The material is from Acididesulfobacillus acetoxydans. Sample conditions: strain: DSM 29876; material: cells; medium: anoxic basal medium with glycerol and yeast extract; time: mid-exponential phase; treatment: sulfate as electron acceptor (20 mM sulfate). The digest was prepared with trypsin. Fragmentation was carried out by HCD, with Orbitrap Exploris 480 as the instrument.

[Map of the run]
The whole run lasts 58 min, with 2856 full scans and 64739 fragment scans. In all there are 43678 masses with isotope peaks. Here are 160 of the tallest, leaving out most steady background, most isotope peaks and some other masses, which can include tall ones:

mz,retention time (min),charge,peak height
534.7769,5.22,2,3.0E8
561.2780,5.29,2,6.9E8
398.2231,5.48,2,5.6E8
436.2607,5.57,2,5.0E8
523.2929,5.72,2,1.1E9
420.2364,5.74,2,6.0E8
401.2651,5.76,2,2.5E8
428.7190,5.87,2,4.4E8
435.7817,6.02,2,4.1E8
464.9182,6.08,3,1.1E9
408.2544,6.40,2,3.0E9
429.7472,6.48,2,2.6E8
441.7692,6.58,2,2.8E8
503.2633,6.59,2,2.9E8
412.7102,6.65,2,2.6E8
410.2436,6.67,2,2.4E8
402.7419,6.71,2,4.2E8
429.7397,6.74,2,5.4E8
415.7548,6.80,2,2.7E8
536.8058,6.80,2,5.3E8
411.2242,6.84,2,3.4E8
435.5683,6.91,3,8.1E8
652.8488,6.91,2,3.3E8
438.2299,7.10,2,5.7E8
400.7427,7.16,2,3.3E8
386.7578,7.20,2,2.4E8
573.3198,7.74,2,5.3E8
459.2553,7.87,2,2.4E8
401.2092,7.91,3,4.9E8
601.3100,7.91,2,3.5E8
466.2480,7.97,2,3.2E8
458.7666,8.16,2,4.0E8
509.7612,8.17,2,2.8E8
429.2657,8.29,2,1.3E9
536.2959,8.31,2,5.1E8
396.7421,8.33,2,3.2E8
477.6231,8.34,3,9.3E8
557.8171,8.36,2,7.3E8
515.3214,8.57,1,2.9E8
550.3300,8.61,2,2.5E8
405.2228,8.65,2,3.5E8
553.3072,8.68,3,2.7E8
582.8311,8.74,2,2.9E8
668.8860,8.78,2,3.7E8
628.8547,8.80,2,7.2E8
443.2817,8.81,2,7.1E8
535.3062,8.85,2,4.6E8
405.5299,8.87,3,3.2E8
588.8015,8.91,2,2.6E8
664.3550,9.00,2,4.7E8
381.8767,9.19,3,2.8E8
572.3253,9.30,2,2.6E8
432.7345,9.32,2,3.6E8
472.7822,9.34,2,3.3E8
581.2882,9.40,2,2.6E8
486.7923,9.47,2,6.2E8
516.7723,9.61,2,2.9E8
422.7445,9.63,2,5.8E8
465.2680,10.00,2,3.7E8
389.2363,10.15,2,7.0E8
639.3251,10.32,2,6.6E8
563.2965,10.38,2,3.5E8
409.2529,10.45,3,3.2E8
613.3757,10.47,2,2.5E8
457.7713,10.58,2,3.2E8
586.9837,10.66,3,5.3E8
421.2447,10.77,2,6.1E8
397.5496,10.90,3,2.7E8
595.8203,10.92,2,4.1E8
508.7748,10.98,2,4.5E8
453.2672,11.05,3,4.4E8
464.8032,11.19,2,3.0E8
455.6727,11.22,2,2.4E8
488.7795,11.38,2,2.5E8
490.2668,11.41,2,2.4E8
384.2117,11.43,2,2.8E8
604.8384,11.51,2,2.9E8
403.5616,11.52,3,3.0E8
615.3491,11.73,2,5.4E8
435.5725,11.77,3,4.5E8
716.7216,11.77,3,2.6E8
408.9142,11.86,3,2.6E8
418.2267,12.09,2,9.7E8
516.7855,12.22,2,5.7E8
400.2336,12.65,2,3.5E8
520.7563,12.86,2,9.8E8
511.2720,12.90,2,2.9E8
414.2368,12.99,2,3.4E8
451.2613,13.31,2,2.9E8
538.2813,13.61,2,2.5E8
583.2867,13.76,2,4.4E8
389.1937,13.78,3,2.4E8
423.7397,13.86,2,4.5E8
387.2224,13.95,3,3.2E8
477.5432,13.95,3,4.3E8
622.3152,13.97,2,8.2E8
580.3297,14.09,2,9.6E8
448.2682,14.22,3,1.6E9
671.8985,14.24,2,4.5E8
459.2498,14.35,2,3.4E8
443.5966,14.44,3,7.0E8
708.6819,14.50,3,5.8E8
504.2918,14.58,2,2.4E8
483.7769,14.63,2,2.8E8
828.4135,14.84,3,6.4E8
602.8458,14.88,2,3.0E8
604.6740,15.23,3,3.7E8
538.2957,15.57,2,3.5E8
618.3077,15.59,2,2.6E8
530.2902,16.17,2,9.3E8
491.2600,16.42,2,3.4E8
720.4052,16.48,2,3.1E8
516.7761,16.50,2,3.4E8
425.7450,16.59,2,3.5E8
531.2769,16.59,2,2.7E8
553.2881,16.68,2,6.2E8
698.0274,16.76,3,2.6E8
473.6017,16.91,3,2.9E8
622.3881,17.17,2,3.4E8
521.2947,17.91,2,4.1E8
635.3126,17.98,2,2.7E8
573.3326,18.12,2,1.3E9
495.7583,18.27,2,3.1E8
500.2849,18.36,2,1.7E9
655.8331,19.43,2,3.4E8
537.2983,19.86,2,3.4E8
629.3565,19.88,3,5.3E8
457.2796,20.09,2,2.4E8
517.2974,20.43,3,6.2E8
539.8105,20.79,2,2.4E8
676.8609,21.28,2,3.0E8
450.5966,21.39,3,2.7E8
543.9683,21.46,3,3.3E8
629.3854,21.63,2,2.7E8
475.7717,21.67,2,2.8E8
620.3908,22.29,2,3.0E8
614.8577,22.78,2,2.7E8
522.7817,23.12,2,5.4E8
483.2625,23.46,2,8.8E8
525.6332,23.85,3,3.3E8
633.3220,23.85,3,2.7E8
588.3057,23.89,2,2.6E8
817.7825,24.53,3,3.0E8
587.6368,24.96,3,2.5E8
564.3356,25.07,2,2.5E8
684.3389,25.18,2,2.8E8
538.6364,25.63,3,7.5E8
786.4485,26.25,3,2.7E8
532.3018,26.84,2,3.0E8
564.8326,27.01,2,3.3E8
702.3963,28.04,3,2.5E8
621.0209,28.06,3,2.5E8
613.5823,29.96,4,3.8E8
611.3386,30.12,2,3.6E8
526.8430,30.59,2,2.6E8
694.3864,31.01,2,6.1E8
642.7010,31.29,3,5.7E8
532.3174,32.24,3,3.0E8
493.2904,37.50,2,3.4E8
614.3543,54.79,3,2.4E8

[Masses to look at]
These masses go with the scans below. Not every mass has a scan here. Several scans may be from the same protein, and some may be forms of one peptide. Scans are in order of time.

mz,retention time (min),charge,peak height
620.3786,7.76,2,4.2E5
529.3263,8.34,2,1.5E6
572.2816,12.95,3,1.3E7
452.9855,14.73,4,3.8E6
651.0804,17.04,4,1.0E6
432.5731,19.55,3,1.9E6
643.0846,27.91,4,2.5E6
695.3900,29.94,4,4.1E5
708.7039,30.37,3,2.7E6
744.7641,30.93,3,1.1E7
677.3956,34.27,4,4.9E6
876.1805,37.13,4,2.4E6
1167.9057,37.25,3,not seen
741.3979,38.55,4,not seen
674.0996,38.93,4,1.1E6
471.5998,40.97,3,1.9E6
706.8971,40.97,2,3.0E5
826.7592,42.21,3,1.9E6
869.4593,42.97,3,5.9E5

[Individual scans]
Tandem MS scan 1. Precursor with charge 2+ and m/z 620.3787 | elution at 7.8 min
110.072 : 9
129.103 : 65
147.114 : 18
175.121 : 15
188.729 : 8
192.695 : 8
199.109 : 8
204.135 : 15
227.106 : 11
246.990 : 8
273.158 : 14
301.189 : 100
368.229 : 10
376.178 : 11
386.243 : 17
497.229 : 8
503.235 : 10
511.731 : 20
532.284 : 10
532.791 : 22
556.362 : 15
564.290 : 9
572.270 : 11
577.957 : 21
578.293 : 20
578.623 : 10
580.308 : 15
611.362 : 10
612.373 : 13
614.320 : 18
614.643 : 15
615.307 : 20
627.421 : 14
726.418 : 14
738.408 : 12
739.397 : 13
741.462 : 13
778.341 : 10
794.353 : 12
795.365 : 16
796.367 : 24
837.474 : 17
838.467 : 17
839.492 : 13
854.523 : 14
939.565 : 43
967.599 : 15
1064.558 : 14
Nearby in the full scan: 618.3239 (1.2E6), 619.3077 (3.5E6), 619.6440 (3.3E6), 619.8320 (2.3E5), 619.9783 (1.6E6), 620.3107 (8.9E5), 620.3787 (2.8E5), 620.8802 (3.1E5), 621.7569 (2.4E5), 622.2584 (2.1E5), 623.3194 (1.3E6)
Labelled peaks: y1 +K (147.114), y2 +G (204.135), y3 +P (301.189), y7 (726.418), y8 +K (854.523), y9 +L (967.599), b3 +SGK (273.158), b4 +L (386.243), b6 +KL (627.421), b7 +N (741.462), b9 +PT (939.565), y1-H2O (129.103), b4-H2O (368.229)
Interpretation: SGKLKLNPTPGK (confidence 99%)
Protein: CoB--CoM heterodisulfide reductase iron-sulfur subunit D (DEACI_0461, A0A8S0WE39)

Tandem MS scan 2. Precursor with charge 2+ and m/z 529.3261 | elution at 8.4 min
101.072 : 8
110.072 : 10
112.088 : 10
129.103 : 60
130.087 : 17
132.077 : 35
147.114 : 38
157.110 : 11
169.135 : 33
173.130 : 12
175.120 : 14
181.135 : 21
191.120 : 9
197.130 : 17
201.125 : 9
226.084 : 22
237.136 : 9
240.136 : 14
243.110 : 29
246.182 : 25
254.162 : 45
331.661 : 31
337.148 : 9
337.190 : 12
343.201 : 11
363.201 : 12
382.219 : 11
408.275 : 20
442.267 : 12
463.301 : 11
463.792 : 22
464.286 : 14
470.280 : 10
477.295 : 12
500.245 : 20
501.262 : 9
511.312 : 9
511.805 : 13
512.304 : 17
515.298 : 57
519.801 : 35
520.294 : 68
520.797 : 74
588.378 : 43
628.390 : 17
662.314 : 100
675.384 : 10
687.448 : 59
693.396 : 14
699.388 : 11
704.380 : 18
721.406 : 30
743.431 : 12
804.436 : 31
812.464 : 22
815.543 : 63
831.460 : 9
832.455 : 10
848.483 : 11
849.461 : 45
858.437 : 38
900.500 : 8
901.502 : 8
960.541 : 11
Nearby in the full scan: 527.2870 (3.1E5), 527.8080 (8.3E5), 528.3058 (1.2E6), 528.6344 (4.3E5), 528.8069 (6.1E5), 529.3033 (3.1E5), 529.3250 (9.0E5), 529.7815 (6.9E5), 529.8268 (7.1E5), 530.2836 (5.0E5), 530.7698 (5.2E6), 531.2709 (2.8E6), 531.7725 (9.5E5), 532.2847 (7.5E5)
Labelled peaks: y1 +K (147.114), y2 +V (246.182), y6 (588.378), y7 +V (687.448), y8 +K (815.543), y8^2 (408.275), b2 +NQ (243.110), b4 +KV (470.280), b7 +SAA (699.388), b8 +L (812.464), y1-H2O (129.103), y1-NH3 (130.087), y9-H2O^2 (463.301), y9-NH3^2 (463.792), b2-NH3 (226.084), SAAL internal (343.201), immonium Q (101.072)
Interpretation: NQKVSAALVK (confidence 99%)
Protein: CoB--CoM heterodisulfide reductase iron-sulfur subunit D (DEACI_0461, A0A8S0WE39)

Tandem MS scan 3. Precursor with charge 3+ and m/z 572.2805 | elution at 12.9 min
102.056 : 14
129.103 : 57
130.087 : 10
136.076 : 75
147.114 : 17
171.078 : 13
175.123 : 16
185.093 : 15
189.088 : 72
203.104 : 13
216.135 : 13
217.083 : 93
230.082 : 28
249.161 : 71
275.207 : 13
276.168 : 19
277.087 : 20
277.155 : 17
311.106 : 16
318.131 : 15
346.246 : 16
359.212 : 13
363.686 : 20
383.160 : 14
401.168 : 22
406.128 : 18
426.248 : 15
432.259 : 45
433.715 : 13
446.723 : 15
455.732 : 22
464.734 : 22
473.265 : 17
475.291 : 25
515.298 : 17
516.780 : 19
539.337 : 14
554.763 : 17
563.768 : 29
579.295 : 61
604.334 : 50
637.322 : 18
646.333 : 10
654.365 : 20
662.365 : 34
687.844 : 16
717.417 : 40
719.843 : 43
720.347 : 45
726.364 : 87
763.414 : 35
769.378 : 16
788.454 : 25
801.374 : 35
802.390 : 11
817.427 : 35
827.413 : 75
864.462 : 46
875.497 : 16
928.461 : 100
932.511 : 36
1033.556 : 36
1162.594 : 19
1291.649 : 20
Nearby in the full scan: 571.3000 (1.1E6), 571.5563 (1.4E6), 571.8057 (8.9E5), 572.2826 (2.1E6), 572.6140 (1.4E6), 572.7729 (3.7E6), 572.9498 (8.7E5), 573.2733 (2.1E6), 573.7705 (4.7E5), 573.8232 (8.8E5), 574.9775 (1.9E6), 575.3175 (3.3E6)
Labelled peaks: y1 +K (147.114), y2 +K (275.207), y3 +A (346.246), y4 +E (475.291), y5 +E (604.334), y6 +L (717.417), y6^2 (359.212), y7 +A (788.454), y8 +S (875.497), y9 +G (932.511), y10 +T (1033.556), y11 +E (1162.594), y12 +E (1291.649), y12^2 (646.333), y13^2 +M(ox) (719.843), y14^2 +Y (801.374), b2 +IY (277.155), y1-H2O (129.103), y1-NH3 (130.087), y12-H2O^2 (637.322), y13-CH4SO^2 (687.844), y14-CH4SO^2 (769.378), a2 (249.161), M(ox)EE internal (406.128), immonium E (102.056), immonium Y (136.076), y13^2 M+1 (720.347)
Interpretation: IYM(ox)EETGSALEEAKK (confidence 99%)
Protein: CoB--CoM heterodisulfide reductase iron-sulfur subunit D (DEACI_0461, A0A8S0WE39)
Likely co-fragmented peptide: SETTFM(ox)GVTR [z=2] - b2 (217.083), y2 (276.168), b3 (318.131), y4 (432.259), y5 (579.295), y6 (726.364), y7 (827.413), y8 (928.461)

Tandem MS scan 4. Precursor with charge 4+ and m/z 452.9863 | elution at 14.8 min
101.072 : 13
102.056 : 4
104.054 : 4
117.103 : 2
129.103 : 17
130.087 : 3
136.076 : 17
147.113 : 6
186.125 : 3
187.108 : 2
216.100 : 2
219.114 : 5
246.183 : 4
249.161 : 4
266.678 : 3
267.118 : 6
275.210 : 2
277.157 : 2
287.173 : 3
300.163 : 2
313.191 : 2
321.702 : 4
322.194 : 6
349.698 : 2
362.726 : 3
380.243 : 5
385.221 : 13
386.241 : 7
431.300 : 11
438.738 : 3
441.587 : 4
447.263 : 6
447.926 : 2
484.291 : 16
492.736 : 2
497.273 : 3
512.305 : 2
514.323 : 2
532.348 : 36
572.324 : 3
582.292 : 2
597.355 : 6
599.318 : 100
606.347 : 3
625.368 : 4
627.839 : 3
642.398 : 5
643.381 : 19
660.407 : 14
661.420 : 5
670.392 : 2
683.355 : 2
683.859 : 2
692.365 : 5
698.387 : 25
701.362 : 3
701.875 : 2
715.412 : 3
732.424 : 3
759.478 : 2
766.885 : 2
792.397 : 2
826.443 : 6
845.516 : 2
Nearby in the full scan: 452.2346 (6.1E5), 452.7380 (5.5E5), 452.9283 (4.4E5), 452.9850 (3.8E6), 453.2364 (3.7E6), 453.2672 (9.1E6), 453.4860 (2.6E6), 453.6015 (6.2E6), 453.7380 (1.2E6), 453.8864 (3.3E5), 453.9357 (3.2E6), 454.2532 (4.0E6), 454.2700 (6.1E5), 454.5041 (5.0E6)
Labelled peaks: y1 +K (147.113), y2 +K (275.210), y6 (732.424), y7 +L (845.516), y11^2 (572.324), y13^2 +EE (701.362), y14^2 +M (766.885), b2 +IY (277.157), y1-H2O (129.103), y1-NH3 (130.087), y6-NH3 (715.412), y12-H2O^2 (627.839), y13-H2O^2 (692.365), a2 (249.161), immonium E (102.056), immonium M (104.054), immonium Y (136.076)
Interpretation: IYMEET(-h2o)GSALEEAKKK (confidence 20%); alternatively IYMEETGS(-h2o)ALEEAKKK (confidence 15%); alternatively anything else (confidence 65%)
The doubt is over which residue is modified.
Protein: CoB--CoM heterodisulfide reductase iron-sulfur subunit D (DEACI_0461, A0A8S0WE39), if the peptide is right

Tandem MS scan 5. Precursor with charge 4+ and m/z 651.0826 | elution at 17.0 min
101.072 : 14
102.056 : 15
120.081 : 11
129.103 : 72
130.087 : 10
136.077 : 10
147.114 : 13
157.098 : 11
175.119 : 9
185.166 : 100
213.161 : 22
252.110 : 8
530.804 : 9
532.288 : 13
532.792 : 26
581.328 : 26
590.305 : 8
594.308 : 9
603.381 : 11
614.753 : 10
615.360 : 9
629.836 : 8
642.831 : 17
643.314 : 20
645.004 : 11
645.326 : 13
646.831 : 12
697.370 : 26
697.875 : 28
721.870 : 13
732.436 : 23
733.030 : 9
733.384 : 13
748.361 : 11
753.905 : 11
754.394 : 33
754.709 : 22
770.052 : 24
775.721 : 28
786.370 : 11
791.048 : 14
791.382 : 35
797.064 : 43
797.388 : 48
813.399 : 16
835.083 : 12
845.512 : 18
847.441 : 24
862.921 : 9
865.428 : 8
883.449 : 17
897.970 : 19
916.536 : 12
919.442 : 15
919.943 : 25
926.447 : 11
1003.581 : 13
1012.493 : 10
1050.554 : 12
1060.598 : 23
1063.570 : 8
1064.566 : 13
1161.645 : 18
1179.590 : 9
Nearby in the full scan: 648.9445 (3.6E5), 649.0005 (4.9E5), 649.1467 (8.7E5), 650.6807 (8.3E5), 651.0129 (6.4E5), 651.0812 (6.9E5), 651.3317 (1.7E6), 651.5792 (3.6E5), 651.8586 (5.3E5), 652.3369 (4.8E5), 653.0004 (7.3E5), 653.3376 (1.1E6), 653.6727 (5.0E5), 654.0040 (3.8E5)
Labelled peaks: y1 +K (147.114), y5 (603.381), y6 +E (732.436), y7 +L (845.512), y8 +A (916.536), y9 +S (1003.581), y10 +G (1060.598), y10^2 (530.804), y11 +T (1161.645), y11^2 (581.328), y15^2 (865.428), y20^3 (797.064), b2 +VI (213.161), y1-H2O (129.103), y1-NH3 (130.087), b16-H2O^2 (926.447), a2 (185.166), p-NH3^4 (646.831), immonium Q (101.072), immonium E (102.056), immonium Y (136.077)
Interpretation: VIQDM(ox)RIYM(ox)EETGSALEEAKKK (confidence 90%)
Protein: CoB--CoM heterodisulfide reductase iron-sulfur subunit D (DEACI_0461, A0A8S0WE39)

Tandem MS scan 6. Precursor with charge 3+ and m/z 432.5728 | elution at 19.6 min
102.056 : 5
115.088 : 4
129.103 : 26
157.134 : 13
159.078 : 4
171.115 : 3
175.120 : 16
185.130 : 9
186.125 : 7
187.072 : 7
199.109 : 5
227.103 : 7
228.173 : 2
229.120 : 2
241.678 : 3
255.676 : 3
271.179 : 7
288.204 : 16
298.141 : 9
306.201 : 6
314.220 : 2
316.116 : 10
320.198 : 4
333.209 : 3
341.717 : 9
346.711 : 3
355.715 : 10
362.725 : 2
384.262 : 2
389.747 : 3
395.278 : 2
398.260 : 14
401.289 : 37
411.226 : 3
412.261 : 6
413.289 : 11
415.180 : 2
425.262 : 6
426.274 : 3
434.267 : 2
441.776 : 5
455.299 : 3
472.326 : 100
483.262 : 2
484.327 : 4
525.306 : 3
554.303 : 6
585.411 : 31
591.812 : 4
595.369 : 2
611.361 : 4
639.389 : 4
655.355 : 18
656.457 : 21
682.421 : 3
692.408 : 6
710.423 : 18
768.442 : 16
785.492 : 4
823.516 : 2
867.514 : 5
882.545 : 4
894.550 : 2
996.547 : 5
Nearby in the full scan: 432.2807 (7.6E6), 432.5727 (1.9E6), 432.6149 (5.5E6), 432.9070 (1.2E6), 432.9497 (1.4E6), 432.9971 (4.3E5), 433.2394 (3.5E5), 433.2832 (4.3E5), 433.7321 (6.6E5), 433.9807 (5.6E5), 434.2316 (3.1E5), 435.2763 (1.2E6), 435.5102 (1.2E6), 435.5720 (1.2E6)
Labelled peaks: y1 +R (175.120), y2 +I (288.204), y3 +H (425.262), y4 +E (554.303), y5 +T (655.355), y6 +L (768.442), y7 +V (867.514), y8 +E (996.547), y10^2 +GE (591.812), b2 +IG (171.115), y2-NH3 (271.179), immonium E (102.056)
Interpretation: IGEEVLTEHIR (confidence 99%)
Protein: Uncharacterized protein (DEACI_2579, A0A8S0VXM3)
Likely co-fragmented peptide: GKKVPEALAILR [z=3] - b2 (186.125), b3 (314.220), y3 (401.289), b4 (413.289), y4 (472.326), y5 (585.411), b6 (639.389), b7 (710.423), y7 (785.492), y8 (882.545), b9 (894.550)

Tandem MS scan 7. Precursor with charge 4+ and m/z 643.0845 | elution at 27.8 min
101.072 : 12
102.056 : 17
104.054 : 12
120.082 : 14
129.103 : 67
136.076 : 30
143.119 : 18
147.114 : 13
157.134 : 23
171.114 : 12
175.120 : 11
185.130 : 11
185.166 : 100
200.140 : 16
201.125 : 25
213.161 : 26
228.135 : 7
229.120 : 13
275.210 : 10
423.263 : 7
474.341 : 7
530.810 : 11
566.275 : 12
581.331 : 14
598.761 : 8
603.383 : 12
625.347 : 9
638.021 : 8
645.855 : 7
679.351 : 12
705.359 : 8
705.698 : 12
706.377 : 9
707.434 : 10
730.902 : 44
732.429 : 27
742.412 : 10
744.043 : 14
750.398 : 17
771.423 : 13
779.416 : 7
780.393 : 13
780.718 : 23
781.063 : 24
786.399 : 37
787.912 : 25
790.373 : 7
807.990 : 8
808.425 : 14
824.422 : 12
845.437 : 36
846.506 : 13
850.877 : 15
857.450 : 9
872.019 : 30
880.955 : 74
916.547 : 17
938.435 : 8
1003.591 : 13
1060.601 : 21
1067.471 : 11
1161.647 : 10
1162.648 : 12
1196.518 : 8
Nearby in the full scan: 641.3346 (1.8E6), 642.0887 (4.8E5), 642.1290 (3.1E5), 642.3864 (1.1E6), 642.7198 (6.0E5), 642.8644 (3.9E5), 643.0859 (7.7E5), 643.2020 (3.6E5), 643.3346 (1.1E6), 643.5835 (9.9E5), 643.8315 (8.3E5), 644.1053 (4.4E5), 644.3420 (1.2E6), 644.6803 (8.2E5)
Against scan 5, this peptide measures about 31.99 Da lighter. Shared peaks include that scan's y5, y6, y8, y9, y10, y10^2, y11 and y11^2. Shifted by that mass, divided by the ion's charge: that scan's y20^3 to 786.399.
Labelled peaks: y1 +K (147.114), y2 +K (275.210), y4 +AK (474.341), y5 +E (603.383), y6 +E (732.429), y7^2 +L (423.263), y8 +A (916.547), y9 +S (1003.591), y10 +G (1060.601), y10^2 (530.810), y11 +T (1161.647), y11^2 (581.331), y12^2 +E (645.855), y18^3 (705.359), y20^3 +QD (786.399), b2 +VI (213.161), y1-H2O (129.103), a2 (185.166), immonium Q (101.072), immonium E (102.056), immonium M (104.054), immonium Y (136.076), y18^3 M+1 (705.698), y11 M+1 (1162.648)
Interpretation: VIQDMRIYMEETGSALEEAKKK (confidence 99%)
Protein: CoB--CoM heterodisulfide reductase iron-sulfur subunit D (DEACI_0461, A0A8S0WE39)

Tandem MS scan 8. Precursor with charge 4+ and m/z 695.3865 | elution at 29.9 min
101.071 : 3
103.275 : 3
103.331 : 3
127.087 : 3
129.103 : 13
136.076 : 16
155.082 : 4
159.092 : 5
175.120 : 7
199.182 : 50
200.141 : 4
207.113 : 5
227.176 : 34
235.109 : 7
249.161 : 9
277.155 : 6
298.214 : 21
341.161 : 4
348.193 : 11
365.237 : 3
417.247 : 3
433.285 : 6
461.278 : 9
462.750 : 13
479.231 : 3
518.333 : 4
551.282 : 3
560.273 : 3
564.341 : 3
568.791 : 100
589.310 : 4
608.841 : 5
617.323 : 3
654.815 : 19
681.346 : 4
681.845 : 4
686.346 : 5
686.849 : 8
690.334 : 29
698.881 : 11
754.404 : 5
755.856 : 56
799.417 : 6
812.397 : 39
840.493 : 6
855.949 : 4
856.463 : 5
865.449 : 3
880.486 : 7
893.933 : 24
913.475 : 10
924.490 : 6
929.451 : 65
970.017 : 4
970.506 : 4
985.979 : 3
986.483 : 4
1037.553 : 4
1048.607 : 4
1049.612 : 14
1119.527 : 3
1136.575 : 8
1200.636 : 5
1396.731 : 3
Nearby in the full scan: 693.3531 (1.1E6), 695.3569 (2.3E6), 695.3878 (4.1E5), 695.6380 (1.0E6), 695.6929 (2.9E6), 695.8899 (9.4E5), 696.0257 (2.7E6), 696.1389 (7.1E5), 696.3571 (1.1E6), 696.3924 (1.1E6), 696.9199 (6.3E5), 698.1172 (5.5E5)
Labelled peaks: y5 (417.247), y10 (1037.553), y11 +Y (1200.636), y13 +PV (1396.731), y13^2 (698.881), y15^2 +SN (799.417), y16^2 +L (855.949), y17^2 +D (913.475), y18^2 +I (970.017), y21^3 +PPQ (754.404), b2 +YL (277.155), b4 +KL (518.333), b7 +PPQ (840.493), y1-H2O (129.103), y2-H2O (200.141), a2 (249.161), immonium Q (101.071), immonium Y (136.076)
Interpretation: YLKLPPQIDLSNPVYSKEYIGAAAK (confidence 90%)
Protein: Molybdate/tungstate-binding protein WtpA (DEACI_1418, A0A8S0X4U6)
Likely co-fragmented peptide: LIAYLMAGDPDYETSLRR [z=3] - y1 (175.120), b2 (227.176), b3 (298.214), b4 (461.278), y7 (924.490), y9 (1136.575)

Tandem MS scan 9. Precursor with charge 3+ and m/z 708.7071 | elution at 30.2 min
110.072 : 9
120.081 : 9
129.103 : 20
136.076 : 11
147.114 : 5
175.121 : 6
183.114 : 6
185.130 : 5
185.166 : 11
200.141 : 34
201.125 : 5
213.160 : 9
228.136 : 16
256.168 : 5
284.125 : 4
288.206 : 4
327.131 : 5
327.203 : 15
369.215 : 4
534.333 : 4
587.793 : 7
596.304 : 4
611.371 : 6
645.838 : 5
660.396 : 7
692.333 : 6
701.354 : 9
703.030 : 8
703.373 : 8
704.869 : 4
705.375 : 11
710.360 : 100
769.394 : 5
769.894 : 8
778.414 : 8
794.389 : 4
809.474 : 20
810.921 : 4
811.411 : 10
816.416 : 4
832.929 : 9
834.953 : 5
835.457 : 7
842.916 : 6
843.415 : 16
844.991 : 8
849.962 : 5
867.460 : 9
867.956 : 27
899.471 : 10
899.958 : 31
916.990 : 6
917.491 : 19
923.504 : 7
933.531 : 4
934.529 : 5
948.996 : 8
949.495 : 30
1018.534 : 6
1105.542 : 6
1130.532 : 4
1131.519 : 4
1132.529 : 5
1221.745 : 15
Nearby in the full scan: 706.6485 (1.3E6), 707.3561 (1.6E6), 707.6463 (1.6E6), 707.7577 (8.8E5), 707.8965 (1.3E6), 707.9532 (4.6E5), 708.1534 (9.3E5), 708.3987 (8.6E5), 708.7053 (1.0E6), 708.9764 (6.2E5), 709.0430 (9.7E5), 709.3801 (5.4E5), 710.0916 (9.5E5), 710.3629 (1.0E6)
Labelled peaks: y1 +R (175.121), y9 (1018.534), y12^2 +SRF (704.869), y13^2 +E (769.394), y14^2 +M(ox) (842.916), y15^2 +L (899.471), y16^2 +V (948.996), b2 +NL (228.136), b3 +V (327.203), b11^2 (645.838), b12^2 +E (710.360), y14-CH4SO^2 (810.921), y15-CH4SO^2 (867.460), y16-CH4SO^2 (916.990), b12-H2O^2 (701.354), a2 (200.141), p-NH3^3 (703.030), immonium F (120.081), y13^2 M+1 (769.894)
Interpretation: NLVLM(ox)ESRFPSEAQLAFR (confidence 99%)
Protein: CoB--CoM heterodisulfide reductase iron-sulfur subunit D (DEACI_0461, A0A8S0WE39)

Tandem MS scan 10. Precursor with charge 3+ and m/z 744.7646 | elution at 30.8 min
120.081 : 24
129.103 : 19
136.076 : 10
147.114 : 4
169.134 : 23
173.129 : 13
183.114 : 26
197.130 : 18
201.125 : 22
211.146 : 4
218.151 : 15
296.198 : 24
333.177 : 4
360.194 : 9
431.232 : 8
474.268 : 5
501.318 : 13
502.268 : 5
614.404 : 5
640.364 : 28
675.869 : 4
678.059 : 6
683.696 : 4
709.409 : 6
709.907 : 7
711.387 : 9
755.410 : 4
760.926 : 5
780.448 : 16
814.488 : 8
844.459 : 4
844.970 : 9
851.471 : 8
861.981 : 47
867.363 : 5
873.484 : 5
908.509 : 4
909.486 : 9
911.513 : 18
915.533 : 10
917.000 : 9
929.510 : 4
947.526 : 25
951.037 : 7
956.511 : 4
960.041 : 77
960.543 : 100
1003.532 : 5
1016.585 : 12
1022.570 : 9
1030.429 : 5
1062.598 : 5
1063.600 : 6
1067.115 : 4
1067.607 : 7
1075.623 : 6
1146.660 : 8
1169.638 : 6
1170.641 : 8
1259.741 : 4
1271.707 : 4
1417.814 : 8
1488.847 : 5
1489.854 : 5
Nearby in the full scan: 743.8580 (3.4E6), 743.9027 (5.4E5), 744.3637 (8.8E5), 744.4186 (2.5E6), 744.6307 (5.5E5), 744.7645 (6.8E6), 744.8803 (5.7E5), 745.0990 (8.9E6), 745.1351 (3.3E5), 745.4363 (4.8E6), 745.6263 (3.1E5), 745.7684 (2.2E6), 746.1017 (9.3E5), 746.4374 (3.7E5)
Labelled peaks: y1 +K (147.114), y2 +A (218.151), y3 +D (333.177), y8 (947.526), y8^2 (474.268), y9 +K (1075.623), y10 +A (1146.660), y11 +L (1259.741), y13 +GT (1417.814), y13^2 (709.409), y14 +A (1488.847), y15^2 +A (780.448), y16^2 +Y (861.981), y17^2 +V (911.513), y18^2 +P (960.041), y18^3 (640.364), y19^2 +L (1016.585), y19^3 (678.059), y20^2 +T (1067.115), b2 +VT (201.125), y1-H2O (129.103), y8-H2O (929.510), y18-H2O^2 (951.037), b2-H2O (183.114), b3-H2O (296.198), a2 (173.129), PV-CO internal (169.134), PV internal (197.130), LP internal (211.146), PVY internal (360.194), PVYA internal (431.232), PFKE internal (502.268), immonium F (120.081), immonium Y (136.076), y13^2 M+1 (709.907), y18^2 M+1 (960.543), y14 M+1 (1489.854)
Interpretation: VTLPVYAAGTLAKPFKELDAK (confidence 99%)
Protein: Molybdate/tungstate-binding protein WtpA (DEACI_1418, A0A8S0X4U6)
Likely co-fragmented peptide: IGALARPDDIFFTAELPKTR [z=3] - y4 (501.318), y5 (614.404), y7 (814.488), b9 (909.486), y8 (915.533), b10 (1022.570), y9 (1062.598), b11 (1169.638)

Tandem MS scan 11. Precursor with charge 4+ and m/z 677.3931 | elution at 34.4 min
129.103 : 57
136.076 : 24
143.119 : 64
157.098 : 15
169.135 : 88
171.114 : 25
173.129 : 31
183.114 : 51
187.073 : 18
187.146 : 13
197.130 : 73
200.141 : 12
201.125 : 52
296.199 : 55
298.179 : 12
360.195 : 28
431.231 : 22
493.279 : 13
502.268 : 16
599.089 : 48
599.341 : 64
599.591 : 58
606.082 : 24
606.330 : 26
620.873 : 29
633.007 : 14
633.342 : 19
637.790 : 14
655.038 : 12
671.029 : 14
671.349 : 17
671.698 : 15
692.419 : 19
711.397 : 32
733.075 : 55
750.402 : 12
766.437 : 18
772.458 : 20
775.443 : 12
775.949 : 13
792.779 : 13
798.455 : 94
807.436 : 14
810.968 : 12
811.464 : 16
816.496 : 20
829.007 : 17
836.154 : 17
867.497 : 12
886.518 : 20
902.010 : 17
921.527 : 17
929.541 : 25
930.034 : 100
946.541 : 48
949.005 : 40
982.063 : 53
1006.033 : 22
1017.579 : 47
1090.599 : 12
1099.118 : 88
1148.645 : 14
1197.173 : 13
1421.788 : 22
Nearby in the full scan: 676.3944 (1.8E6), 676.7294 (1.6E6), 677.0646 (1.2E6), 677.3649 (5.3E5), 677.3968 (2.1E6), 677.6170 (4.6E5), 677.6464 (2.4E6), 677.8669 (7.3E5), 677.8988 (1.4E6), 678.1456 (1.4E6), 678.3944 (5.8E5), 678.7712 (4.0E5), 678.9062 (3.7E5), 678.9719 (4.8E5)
Relative to scan 10, the neutral mass is about 474.27 Da heavier. Recurring here: that scan's b2. Shifted by that mass, divided by the ion's charge: that scan's y2 to 692.419 (y6 here), y3 to 807.436 (y7 here), y8 to 1421.788 (y12 here), y8^2 to 711.397 (y12^2 here), y13^2 to 946.541 (y17^2 here).
Labelled peaks: y4 (493.279), y6 +AK (692.419), y7 +D (807.436), y12 (1421.788), y12^2 (711.397), y13^2 +K (775.443), y14^2 +A (810.968), y15^2 +L (867.497), y17^2 +GT (946.541), y18^2 +A (982.063), y18^3 (655.038), y19^2 +A (1017.579), y20^2 +Y (1099.118), y20^3 (733.075), y21^2 +V (1148.645), y22^2 +P (1197.173), y22^3 (798.455), y22^4 (599.089), y23^3 +L (836.154), b2 +VT (201.125), y1-H2O (129.103), y2-H2O (200.141), y13-H2O^2 (766.437), y20-NH3^2 (1090.599), b2-H2O (183.114), b3-H2O (296.199), a2 (173.129), PV-CO internal (169.135), DA internal (187.073), PV internal (197.130), PVY internal (360.195), PVYA internal (431.231), PFKE internal (502.268), immonium Y (136.076), y22^4 M+1 (599.341), y22^4 M+2 (599.591), y13^2 M+1 (775.949), y14^2 M+1 (811.464)
Interpretation: VTLPVYAAGTLAKPFKELDAKFQAK (confidence 99%)
Protein: Molybdate/tungstate-binding protein WtpA (DEACI_1418, A0A8S0X4U6)

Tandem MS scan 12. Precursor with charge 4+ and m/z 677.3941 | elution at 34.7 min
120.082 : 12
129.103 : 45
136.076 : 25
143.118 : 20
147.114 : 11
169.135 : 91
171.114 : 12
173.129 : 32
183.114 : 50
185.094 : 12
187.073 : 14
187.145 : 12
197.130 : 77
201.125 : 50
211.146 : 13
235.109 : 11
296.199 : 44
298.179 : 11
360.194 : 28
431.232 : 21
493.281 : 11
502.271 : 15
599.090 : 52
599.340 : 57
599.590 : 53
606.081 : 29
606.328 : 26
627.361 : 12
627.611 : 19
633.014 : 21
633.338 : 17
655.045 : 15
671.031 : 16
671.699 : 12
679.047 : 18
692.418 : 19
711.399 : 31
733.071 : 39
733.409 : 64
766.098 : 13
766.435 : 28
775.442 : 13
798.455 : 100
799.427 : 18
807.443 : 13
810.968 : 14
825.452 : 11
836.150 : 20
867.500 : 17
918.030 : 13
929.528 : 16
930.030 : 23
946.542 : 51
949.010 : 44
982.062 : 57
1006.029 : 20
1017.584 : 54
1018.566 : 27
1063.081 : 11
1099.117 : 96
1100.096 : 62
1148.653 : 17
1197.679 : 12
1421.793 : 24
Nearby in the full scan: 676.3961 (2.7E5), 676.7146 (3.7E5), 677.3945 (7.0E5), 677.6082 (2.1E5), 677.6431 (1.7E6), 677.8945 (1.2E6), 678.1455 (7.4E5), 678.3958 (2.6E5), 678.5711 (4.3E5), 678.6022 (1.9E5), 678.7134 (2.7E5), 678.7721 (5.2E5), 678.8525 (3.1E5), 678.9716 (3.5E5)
Same precursor as scan 11 and at about the same time. Recurring here: that scan's y18^3, y19^2, y20^2, y20^3, y21^2, y22^3, y22^4 and y23^3.
Labelled peaks: y1 +K (147.114), y4 +FQA (493.281), y6 +AK (692.418), y7 +D (807.443), y12 (1421.793), y12^2 (711.399), y13^2 +K (775.442), y14^2 +A (810.968), y15^2 +L (867.500), y16^2 +T (918.030), y17^2 +G (946.542), y18^2 +A (982.062), y18^3 (655.045), y19^2 +A (1017.584), y20^2 +Y (1099.117), y20^3 (733.071), y21^2 +V (1148.653), y21^3 (766.098), y22^3 +P (798.455), y22^4 (599.090), y23^3 +L (836.150), y23^4 (627.361), b2 +VT (201.125), y1-H2O (129.103), y13-H2O^2 (766.435), b2-H2O (183.114), b3-H2O (296.199), a2 (173.129), PV-CO internal (169.135), DA internal (187.073), PV internal (197.130), LP internal (211.146), YA internal (235.109), PVY internal (360.194), PVYA internal (431.232), PFKE internal (502.271), immonium F (120.082), immonium Y (136.076), y22^4 M+1 (599.340), y22^4 M+2 (599.590), y23^4 M+1 (627.611), y20^3 M+1 (733.409)
Interpretation: VTLPVYAAGTLAKPFKELDAKFQAK (confidence 99%)
Protein: Molybdate/tungstate-binding protein WtpA (DEACI_1418, A0A8S0X4U6)

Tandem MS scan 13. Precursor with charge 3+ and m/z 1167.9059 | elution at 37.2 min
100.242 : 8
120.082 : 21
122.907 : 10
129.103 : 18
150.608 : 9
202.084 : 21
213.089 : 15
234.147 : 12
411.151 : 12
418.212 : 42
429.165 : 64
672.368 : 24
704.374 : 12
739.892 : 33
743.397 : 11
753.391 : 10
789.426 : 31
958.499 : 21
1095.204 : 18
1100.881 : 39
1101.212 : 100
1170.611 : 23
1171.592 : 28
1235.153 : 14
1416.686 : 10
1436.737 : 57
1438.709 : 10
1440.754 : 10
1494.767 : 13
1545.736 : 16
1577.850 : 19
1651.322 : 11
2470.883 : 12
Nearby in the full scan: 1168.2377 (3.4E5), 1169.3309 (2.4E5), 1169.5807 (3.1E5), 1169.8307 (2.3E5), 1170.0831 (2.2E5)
Labelled peaks: y6 (672.368), y7 +A (743.397), y20^2 (1170.611), y25^2 (1436.737), y29^3 (1100.881), b2 +SN (202.084), y1-H2O (129.103), y29^3 M+1 (1101.212)
Interpretation: SNPDTDPSGYQTLQMLDLAEKYYKAPGLEEK (confidence 60%); alternatively anything else (confidence 40%)
Protein: Molybdate/tungstate-binding protein WtpA (DEACI_1418, A0A8S0X4U6), if the peptide is right

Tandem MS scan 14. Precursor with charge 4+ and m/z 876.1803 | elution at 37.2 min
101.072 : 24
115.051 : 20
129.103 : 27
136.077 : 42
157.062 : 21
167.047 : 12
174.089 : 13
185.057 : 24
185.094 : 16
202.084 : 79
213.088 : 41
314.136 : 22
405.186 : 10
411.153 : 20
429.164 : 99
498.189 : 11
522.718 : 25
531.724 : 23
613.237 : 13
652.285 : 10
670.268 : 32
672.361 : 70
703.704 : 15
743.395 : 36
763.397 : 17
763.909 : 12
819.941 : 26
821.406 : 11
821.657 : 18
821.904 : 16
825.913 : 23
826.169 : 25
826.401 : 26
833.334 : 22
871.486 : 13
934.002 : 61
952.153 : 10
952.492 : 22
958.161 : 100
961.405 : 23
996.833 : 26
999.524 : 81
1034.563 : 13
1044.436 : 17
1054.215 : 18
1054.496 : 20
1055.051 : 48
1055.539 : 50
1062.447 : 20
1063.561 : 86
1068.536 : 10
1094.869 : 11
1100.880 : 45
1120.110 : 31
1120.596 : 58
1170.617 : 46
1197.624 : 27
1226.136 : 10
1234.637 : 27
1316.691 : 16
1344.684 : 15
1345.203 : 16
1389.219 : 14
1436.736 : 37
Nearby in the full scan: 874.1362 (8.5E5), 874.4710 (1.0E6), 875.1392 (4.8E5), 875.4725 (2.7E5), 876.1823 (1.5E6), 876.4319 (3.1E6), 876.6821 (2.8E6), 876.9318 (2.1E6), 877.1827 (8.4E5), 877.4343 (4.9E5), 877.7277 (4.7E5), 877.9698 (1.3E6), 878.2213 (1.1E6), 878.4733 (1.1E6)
Labelled peaks: y6 (672.361), y7 +A (743.395), y8 +K (871.486), y9 +Y (1034.563), y10 +Y (1197.624), y13^2 +AEK (763.397), y14^2 +L (819.941), y16^2 +LD (934.002), y17^2 +M (999.524), y18^2 +Q (1063.561), y19^2 +L (1120.110), y20^2 +T (1170.617), y21^2 +Q (1234.637), y23^2 +GY (1344.684), y25^2 +PS (1436.736), y25^3 (958.161), y28^3 +DTD (1068.536), y29^3 +P (1100.880), y29^4 (825.913), b2 +SN (202.084), y1-H2O (129.103), y18-NH3^2 (1055.051), y21-NH3^2 (1226.136), b2-NH3 (185.057), b5-NH3 (498.189), a2 (174.089), PS internal (185.094), PD internal (213.088), PDT internal (314.136), PDTD internal (429.164), immonium Q (101.072), immonium Y (136.077), y29^4 M+1 (826.169)
Interpretation: SNPDTDPSGYQTLQMLDLAEKYYKAPGLEEK (confidence 99%)
Protein: Molybdate/tungstate-binding protein WtpA (DEACI_1418, A0A8S0X4U6)

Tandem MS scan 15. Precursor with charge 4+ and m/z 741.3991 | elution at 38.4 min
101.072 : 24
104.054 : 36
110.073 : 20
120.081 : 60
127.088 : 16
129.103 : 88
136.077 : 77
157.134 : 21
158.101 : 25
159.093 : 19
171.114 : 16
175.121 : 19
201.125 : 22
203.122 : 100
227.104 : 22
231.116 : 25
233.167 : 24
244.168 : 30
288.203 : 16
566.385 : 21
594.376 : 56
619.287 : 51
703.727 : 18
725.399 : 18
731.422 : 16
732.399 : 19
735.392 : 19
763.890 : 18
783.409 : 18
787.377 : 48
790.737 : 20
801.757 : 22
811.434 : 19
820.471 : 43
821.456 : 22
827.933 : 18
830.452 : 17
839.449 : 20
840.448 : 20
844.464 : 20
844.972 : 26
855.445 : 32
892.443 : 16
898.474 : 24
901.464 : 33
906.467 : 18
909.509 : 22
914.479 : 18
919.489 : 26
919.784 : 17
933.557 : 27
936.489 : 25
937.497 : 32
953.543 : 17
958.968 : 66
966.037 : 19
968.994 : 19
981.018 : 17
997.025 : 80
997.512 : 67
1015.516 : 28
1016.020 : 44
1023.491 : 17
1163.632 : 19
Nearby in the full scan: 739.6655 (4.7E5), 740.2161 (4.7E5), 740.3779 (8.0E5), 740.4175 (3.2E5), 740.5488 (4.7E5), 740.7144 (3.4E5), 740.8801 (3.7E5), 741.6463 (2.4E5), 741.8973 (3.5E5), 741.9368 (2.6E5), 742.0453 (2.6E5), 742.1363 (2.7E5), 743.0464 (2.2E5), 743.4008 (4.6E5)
Labelled peaks: y1 +R (175.121), y2 +L (288.203), y14^2 (827.933), y15^2 +F (901.464), y16^2 +D (958.968), y17^2 +I (1015.516), b6 (594.376), b8 +PE (820.471), b9 +L (933.557), y15-H2O^2 (892.443), b18-H2O^2 (997.025), b18-NH3^2 (997.512), a6 (566.385), immonium F (120.081), immonium Y (136.077), y17^2 M+1 (1016.020)
Interpretation: RGPIGIPELIDFEDESLETYGKSKLR (confidence 90%)
Protein: CoB--CoM heterodisulfide reductase iron-sulfur subunit D (DEACI_0461, A0A8S0WE39)

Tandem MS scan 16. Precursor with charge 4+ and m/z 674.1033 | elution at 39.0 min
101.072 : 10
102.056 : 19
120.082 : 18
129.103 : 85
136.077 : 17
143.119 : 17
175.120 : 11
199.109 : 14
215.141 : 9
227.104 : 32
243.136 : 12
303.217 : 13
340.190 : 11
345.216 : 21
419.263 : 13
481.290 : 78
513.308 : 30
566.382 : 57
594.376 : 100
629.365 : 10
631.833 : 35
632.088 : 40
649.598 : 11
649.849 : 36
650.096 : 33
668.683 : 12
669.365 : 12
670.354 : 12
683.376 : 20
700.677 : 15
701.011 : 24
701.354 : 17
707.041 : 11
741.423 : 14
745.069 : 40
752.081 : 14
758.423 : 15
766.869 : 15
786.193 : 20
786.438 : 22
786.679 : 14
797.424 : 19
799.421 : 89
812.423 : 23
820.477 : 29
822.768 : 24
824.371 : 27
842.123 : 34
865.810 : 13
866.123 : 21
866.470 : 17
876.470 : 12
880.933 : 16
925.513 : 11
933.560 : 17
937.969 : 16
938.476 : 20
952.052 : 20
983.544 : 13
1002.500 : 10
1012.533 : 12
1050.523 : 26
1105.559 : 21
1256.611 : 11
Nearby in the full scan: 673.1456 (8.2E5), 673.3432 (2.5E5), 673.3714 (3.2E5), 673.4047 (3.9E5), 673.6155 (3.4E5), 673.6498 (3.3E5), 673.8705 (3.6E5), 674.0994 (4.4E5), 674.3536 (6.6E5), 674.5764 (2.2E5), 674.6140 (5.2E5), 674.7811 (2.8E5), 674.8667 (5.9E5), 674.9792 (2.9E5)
Relative to scan 15, the neutral mass is about 269.18 Da lighter. The peaks in common include that scan's b6, b8 and b9. Moved by the same mass, divided by the ion's charge: that scan's y15^2 to 766.869 (y13^2 here), y16^2 to 824.371 (y14^2 here), y17^2 to 880.933 (y15^2 here).
Labelled peaks: y4 (419.263), y6 +TY (683.376), y7 +E (812.423), y8 +L (925.513), y9 +S (1012.533), y11 +DE (1256.611), y13^2 +FE (766.869), y14^2 +D (824.371), y15^2 +I (880.933), y18^2 +PEL (1050.523), y18^3 (700.677), b5 (481.290), b6 +I (594.376), b8 +PE (820.477), b9 +L (933.560), y1-H2O (129.103), y3-NH3 (345.216), a6 (566.382), IPE internal (340.190), immonium E (102.056), immonium F (120.082), immonium Y (136.077), y18^3 M+1 (701.011)
Interpretation: RGPIGIPELIDFEDESLETYGKSK (confidence 99%)
Protein: CoB--CoM heterodisulfide reductase iron-sulfur subunit D (DEACI_0461, A0A8S0WE39)

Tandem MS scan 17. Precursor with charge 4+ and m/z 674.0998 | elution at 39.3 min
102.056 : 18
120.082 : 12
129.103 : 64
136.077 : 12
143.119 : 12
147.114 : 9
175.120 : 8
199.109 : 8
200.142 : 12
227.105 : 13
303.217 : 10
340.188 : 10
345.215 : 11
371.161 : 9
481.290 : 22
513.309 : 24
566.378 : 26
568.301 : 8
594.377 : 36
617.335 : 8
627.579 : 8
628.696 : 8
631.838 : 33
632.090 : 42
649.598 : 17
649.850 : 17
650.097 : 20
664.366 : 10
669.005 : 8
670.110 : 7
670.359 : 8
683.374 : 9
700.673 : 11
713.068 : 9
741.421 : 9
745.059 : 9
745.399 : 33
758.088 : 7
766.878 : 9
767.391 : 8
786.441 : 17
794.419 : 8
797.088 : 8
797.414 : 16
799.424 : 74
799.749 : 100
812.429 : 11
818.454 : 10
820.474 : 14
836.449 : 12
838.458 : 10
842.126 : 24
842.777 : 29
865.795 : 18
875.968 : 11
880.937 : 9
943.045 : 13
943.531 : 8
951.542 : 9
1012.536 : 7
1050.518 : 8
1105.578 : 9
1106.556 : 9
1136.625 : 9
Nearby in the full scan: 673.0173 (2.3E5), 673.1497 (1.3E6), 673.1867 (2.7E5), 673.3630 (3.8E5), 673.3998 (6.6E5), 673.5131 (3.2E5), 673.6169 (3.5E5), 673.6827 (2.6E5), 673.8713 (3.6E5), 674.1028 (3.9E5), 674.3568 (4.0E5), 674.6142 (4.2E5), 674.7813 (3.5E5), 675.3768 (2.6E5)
Same precursor as scan 16 and at about the same time. Recurring here: scan 16's b8, y6, y7, y9, y13^2, y15^2, y18^2 and y18^3.
Labelled peaks: y1 +K (147.114), y6 (683.374), y7 +E (812.429), y9 +SL (1012.536), y13^2 (766.878), y15^2 +ID (880.937), y18^2 +PEL (1050.518), y18^3 (700.673), b5 (481.290), b6 +I (594.377), b8 +PE (820.474), y1-H2O (129.103), y3-NH3 (345.215), y7-H2O (794.419), a6 (566.378), immonium E (102.056), immonium F (120.082), immonium Y (136.077)
Interpretation: RGPIGIPELIDFEDESLETYGKSK (confidence 90%)
Protein: CoB--CoM heterodisulfide reductase iron-sulfur subunit D (DEACI_0461, A0A8S0WE39)

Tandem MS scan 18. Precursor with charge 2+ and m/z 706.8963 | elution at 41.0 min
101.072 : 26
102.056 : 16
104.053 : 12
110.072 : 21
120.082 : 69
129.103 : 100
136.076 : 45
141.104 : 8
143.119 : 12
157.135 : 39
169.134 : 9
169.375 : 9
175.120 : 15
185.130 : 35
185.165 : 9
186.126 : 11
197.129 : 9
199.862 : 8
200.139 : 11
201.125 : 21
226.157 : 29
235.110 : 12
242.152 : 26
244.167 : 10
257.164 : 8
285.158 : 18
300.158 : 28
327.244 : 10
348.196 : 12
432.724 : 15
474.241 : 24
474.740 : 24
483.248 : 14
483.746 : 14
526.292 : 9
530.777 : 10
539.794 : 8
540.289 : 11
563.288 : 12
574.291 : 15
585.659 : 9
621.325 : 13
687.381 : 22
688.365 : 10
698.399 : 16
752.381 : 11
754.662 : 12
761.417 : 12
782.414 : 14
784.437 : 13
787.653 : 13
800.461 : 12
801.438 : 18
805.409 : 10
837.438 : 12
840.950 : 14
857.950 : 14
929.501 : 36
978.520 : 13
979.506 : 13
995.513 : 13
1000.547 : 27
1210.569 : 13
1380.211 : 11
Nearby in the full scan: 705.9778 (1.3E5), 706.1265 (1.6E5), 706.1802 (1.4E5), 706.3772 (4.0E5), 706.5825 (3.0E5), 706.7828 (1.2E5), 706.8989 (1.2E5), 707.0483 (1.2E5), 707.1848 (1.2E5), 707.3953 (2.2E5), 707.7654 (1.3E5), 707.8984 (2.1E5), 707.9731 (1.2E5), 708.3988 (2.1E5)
Labelled peaks: y5 (574.291), y6 +L (687.381), y7 +I (800.461), y8 +E (929.501), y9 +A (1000.547), b2 +AL (185.130), b3 +D (300.158), a2 (157.135), immonium Q (101.072), immonium E (102.056)
Interpretation: ALDIAEILEQARA (confidence 99%)
Protein: CoB--CoM heterodisulfide reductase iron-sulfur subunit D (DEACI_0461, A0A8S0WE39)

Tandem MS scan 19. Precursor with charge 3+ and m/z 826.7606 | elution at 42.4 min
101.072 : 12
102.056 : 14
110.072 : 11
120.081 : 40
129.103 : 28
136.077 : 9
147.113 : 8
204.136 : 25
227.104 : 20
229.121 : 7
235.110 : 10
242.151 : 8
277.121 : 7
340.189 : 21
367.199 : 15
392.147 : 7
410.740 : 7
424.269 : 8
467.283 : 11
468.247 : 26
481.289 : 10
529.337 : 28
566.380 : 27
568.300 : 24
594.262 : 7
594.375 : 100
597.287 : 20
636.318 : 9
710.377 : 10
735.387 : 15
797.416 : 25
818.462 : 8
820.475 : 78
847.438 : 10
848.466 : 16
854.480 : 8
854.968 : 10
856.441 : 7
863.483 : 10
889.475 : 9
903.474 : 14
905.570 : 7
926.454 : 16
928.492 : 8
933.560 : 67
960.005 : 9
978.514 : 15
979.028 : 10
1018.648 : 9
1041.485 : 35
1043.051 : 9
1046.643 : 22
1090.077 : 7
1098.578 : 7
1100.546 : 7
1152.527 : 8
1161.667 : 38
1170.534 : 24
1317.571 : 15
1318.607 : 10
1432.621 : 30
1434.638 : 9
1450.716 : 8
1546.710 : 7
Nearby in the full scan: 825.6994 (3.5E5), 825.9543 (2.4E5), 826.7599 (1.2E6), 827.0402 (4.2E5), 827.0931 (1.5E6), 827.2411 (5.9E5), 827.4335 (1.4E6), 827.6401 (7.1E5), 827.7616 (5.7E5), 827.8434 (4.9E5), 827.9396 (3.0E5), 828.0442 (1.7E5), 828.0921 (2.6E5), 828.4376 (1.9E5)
Against scan 17, this peptide measures about 215.11 Da lighter. Recurring here: that scan's b5, b6, b8 and y1. Moved by the same mass: scan 17's y9 to 797.416 (y7 here).
Labelled peaks: y1 +K (147.113), y2 +G (204.136), y3 +Y (367.199), y4 +T (468.247), y5 +E (597.287), y6 +L (710.377), y7 +S (797.416), y8 +E (926.454), y9 +D (1041.485), y10 +E (1170.534), y12 +DF (1432.621), b4 (424.269), b5 +G (481.289), b6 +I (594.375), b8 +PE (820.475), b8^2 (410.740), b9 +L (933.560), b9^2 (467.283), b10 +I (1046.643), b11 +D (1161.667), y1-H2O (129.103), y10-H2O (1152.527), a6 (566.380), a10 (1018.648), PE internal (227.104), ID internal (229.121), FE internal (277.121), IPE internal (340.189), DFE internal (392.147), PELID internal (568.300), immonium E (102.056), immonium F (120.081), immonium Y (136.077)
Interpretation: RGPIGIPELIDFEDESLETYGK (confidence 99%)
Protein: CoB--CoM heterodisulfide reductase iron-sulfur subunit D (DEACI_0461, A0A8S0WE39)
Likely co-fragmented peptide: LQEHQVLMEDVQKGGLLQETEQDLLDKFSLHPLATK [z=5] - b2 (242.151), y5 (529.337), b5 (636.318), b6 (735.387), b7 (848.466), b12 (1450.716)

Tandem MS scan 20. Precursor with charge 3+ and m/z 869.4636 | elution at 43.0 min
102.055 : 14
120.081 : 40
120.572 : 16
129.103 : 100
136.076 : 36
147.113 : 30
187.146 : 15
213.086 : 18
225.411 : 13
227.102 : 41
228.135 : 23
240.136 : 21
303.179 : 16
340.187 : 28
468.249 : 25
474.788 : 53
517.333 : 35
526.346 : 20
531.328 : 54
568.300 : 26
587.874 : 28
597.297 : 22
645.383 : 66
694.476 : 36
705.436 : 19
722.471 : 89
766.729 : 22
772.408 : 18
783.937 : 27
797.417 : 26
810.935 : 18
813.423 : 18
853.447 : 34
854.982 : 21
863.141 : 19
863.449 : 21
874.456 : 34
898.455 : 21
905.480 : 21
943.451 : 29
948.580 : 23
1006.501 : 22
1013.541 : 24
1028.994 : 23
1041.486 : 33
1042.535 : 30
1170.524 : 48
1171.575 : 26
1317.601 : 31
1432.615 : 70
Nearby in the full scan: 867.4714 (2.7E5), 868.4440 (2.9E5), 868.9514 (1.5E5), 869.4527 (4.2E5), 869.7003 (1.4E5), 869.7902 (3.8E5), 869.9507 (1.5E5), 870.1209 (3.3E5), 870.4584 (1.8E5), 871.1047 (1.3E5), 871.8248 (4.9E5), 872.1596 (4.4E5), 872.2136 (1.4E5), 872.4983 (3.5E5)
Against scan 19, the neutral mass is about 128.11 Da heavier. Shared peaks include that scan's y1, y4, y5, y7, y9, y10 and y12. Shifted by that mass, divided by the ion's charge: that scan's b6 to 722.471 (b7 here), b8 to 948.580 (b9 here), b8^2 to 474.788 (b9^2 here), b9^2 to 531.328 (b10^2 here).
Labelled peaks: y1 +K (147.113), y4 +TYG (468.249), y5 +E (597.297), y7 +SL (797.417), y9 +DE (1041.486), y10 +E (1170.524), y11 +F (1317.601), y12 +D (1432.615), b7 (722.471), b9 +PE (948.580), b9^2 (474.788), b10^2 +L (531.328), b11^2 +I (587.874), b12^2 +D (645.383), b16^2 (905.480), y1-H2O (129.103), b7-NH3 (705.436), a7 (694.476), p-H2O^3 (863.449), IPE internal (340.187), PELID internal (568.300), immonium E (102.055), immonium F (120.081), immonium Y (136.076)
Interpretation: KRGPIGIPELIDFEDESLETYGK (confidence 90%)
Protein: CoB--CoM heterodisulfide reductase iron-sulfur subunit D (DEACI_0461, A0A8S0WE39)

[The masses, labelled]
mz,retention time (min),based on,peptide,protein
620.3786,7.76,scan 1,SGKLKLNPTPGK,CoB--CoM heterodisulfide reductase iron-sulfur subunit D (A0A8S0WE39)
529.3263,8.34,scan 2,NQKVSAALVK,CoB--CoM heterodisulfide reductase iron-sulfur subunit D (A0A8S0WE39)
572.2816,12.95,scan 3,IYM(ox)EETGSALEEAKK,CoB--CoM heterodisulfide reductase iron-sulfur subunit D (A0A8S0WE39)
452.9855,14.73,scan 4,IYMEET(-h2o)GSALEEAKKK (only a guess),"CoB--CoM heterodisulfide reductase iron-sulfur subunit D (A0A8S0WE39), if the peptide is right"
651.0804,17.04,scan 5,VIQDM(ox)RIYM(ox)EETGSALEEAKKK,CoB--CoM heterodisulfide reductase iron-sulfur subunit D (A0A8S0WE39)
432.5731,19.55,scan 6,IGEEVLTEHIR,Uncharacterized protein (A0A8S0VXM3)
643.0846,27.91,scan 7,VIQDMRIYMEETGSALEEAKKK,CoB--CoM heterodisulfide reductase iron-sulfur subunit D (A0A8S0WE39)
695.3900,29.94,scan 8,YLKLPPQIDLSNPVYSKEYIGAAAK,Molybdate/tungstate-binding protein WtpA (A0A8S0X4U6)
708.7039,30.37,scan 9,NLVLM(ox)ESRFPSEAQLAFR,CoB--CoM heterodisulfide reductase iron-sulfur subunit D (A0A8S0WE39)
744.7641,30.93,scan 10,VTLPVYAAGTLAKPFKELDAK,Molybdate/tungstate-binding protein WtpA (A0A8S0X4U6)
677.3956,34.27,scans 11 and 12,VTLPVYAAGTLAKPFKELDAKFQAK,Molybdate/tungstate-binding protein WtpA (A0A8S0X4U6)
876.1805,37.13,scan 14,SNPDTDPSGYQTLQMLDLAEKYYKAPGLEEK,Molybdate/tungstate-binding protein WtpA (A0A8S0X4U6)
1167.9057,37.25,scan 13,SNPDTDPSGYQTLQMLDLAEKYYKAPGLEEK (uncertain),"Molybdate/tungstate-binding protein WtpA (A0A8S0X4U6), if the peptide is right"
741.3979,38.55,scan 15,RGPIGIPELIDFEDESLETYGKSKLR,CoB--CoM heterodisulfide reductase iron-sulfur subunit D (A0A8S0WE39)
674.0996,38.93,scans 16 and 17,RGPIGIPELIDFEDESLETYGKSK,CoB--CoM heterodisulfide reductase iron-sulfur subunit D (A0A8S0WE39)
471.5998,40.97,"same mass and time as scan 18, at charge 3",ALDIAEILEQARA,CoB--CoM heterodisulfide reductase iron-sulfur subunit D (A0A8S0WE39)
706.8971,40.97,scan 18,ALDIAEILEQARA,CoB--CoM heterodisulfide reductase iron-sulfur subunit D (A0A8S0WE39)
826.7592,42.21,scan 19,RGPIGIPELIDFEDESLETYGK,CoB--CoM heterodisulfide reductase iron-sulfur subunit D (A0A8S0WE39)
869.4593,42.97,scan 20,KRGPIGIPELIDFEDESLETYGK,CoB--CoM heterodisulfide reductase iron-sulfur subunit D (A0A8S0WE39)

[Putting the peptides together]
- Scans 1, 2, 3, 5, 7, 9, 15, 16, 17, 18, 19 and 20: 10 peptides of CoB--CoM heterodisulfide reductase iron-sulfur subunit D (DEACI_0461, A0A8S0WE39). These scans cover residues 242-268, 305-326, 398-415, 465-474, 562-573 and 676-688 of its 688 residues. Scan 4 may belong here too.
- Scans 8, 10, 11, 12 and 14: 4 peptides of Molybdate/tungstate-binding protein WtpA (DEACI_1418, A0A8S0X4U6). These scans cover residues 60-84, 180-210 and 253-277 of its 352 residues. Scan 13 may belong here too.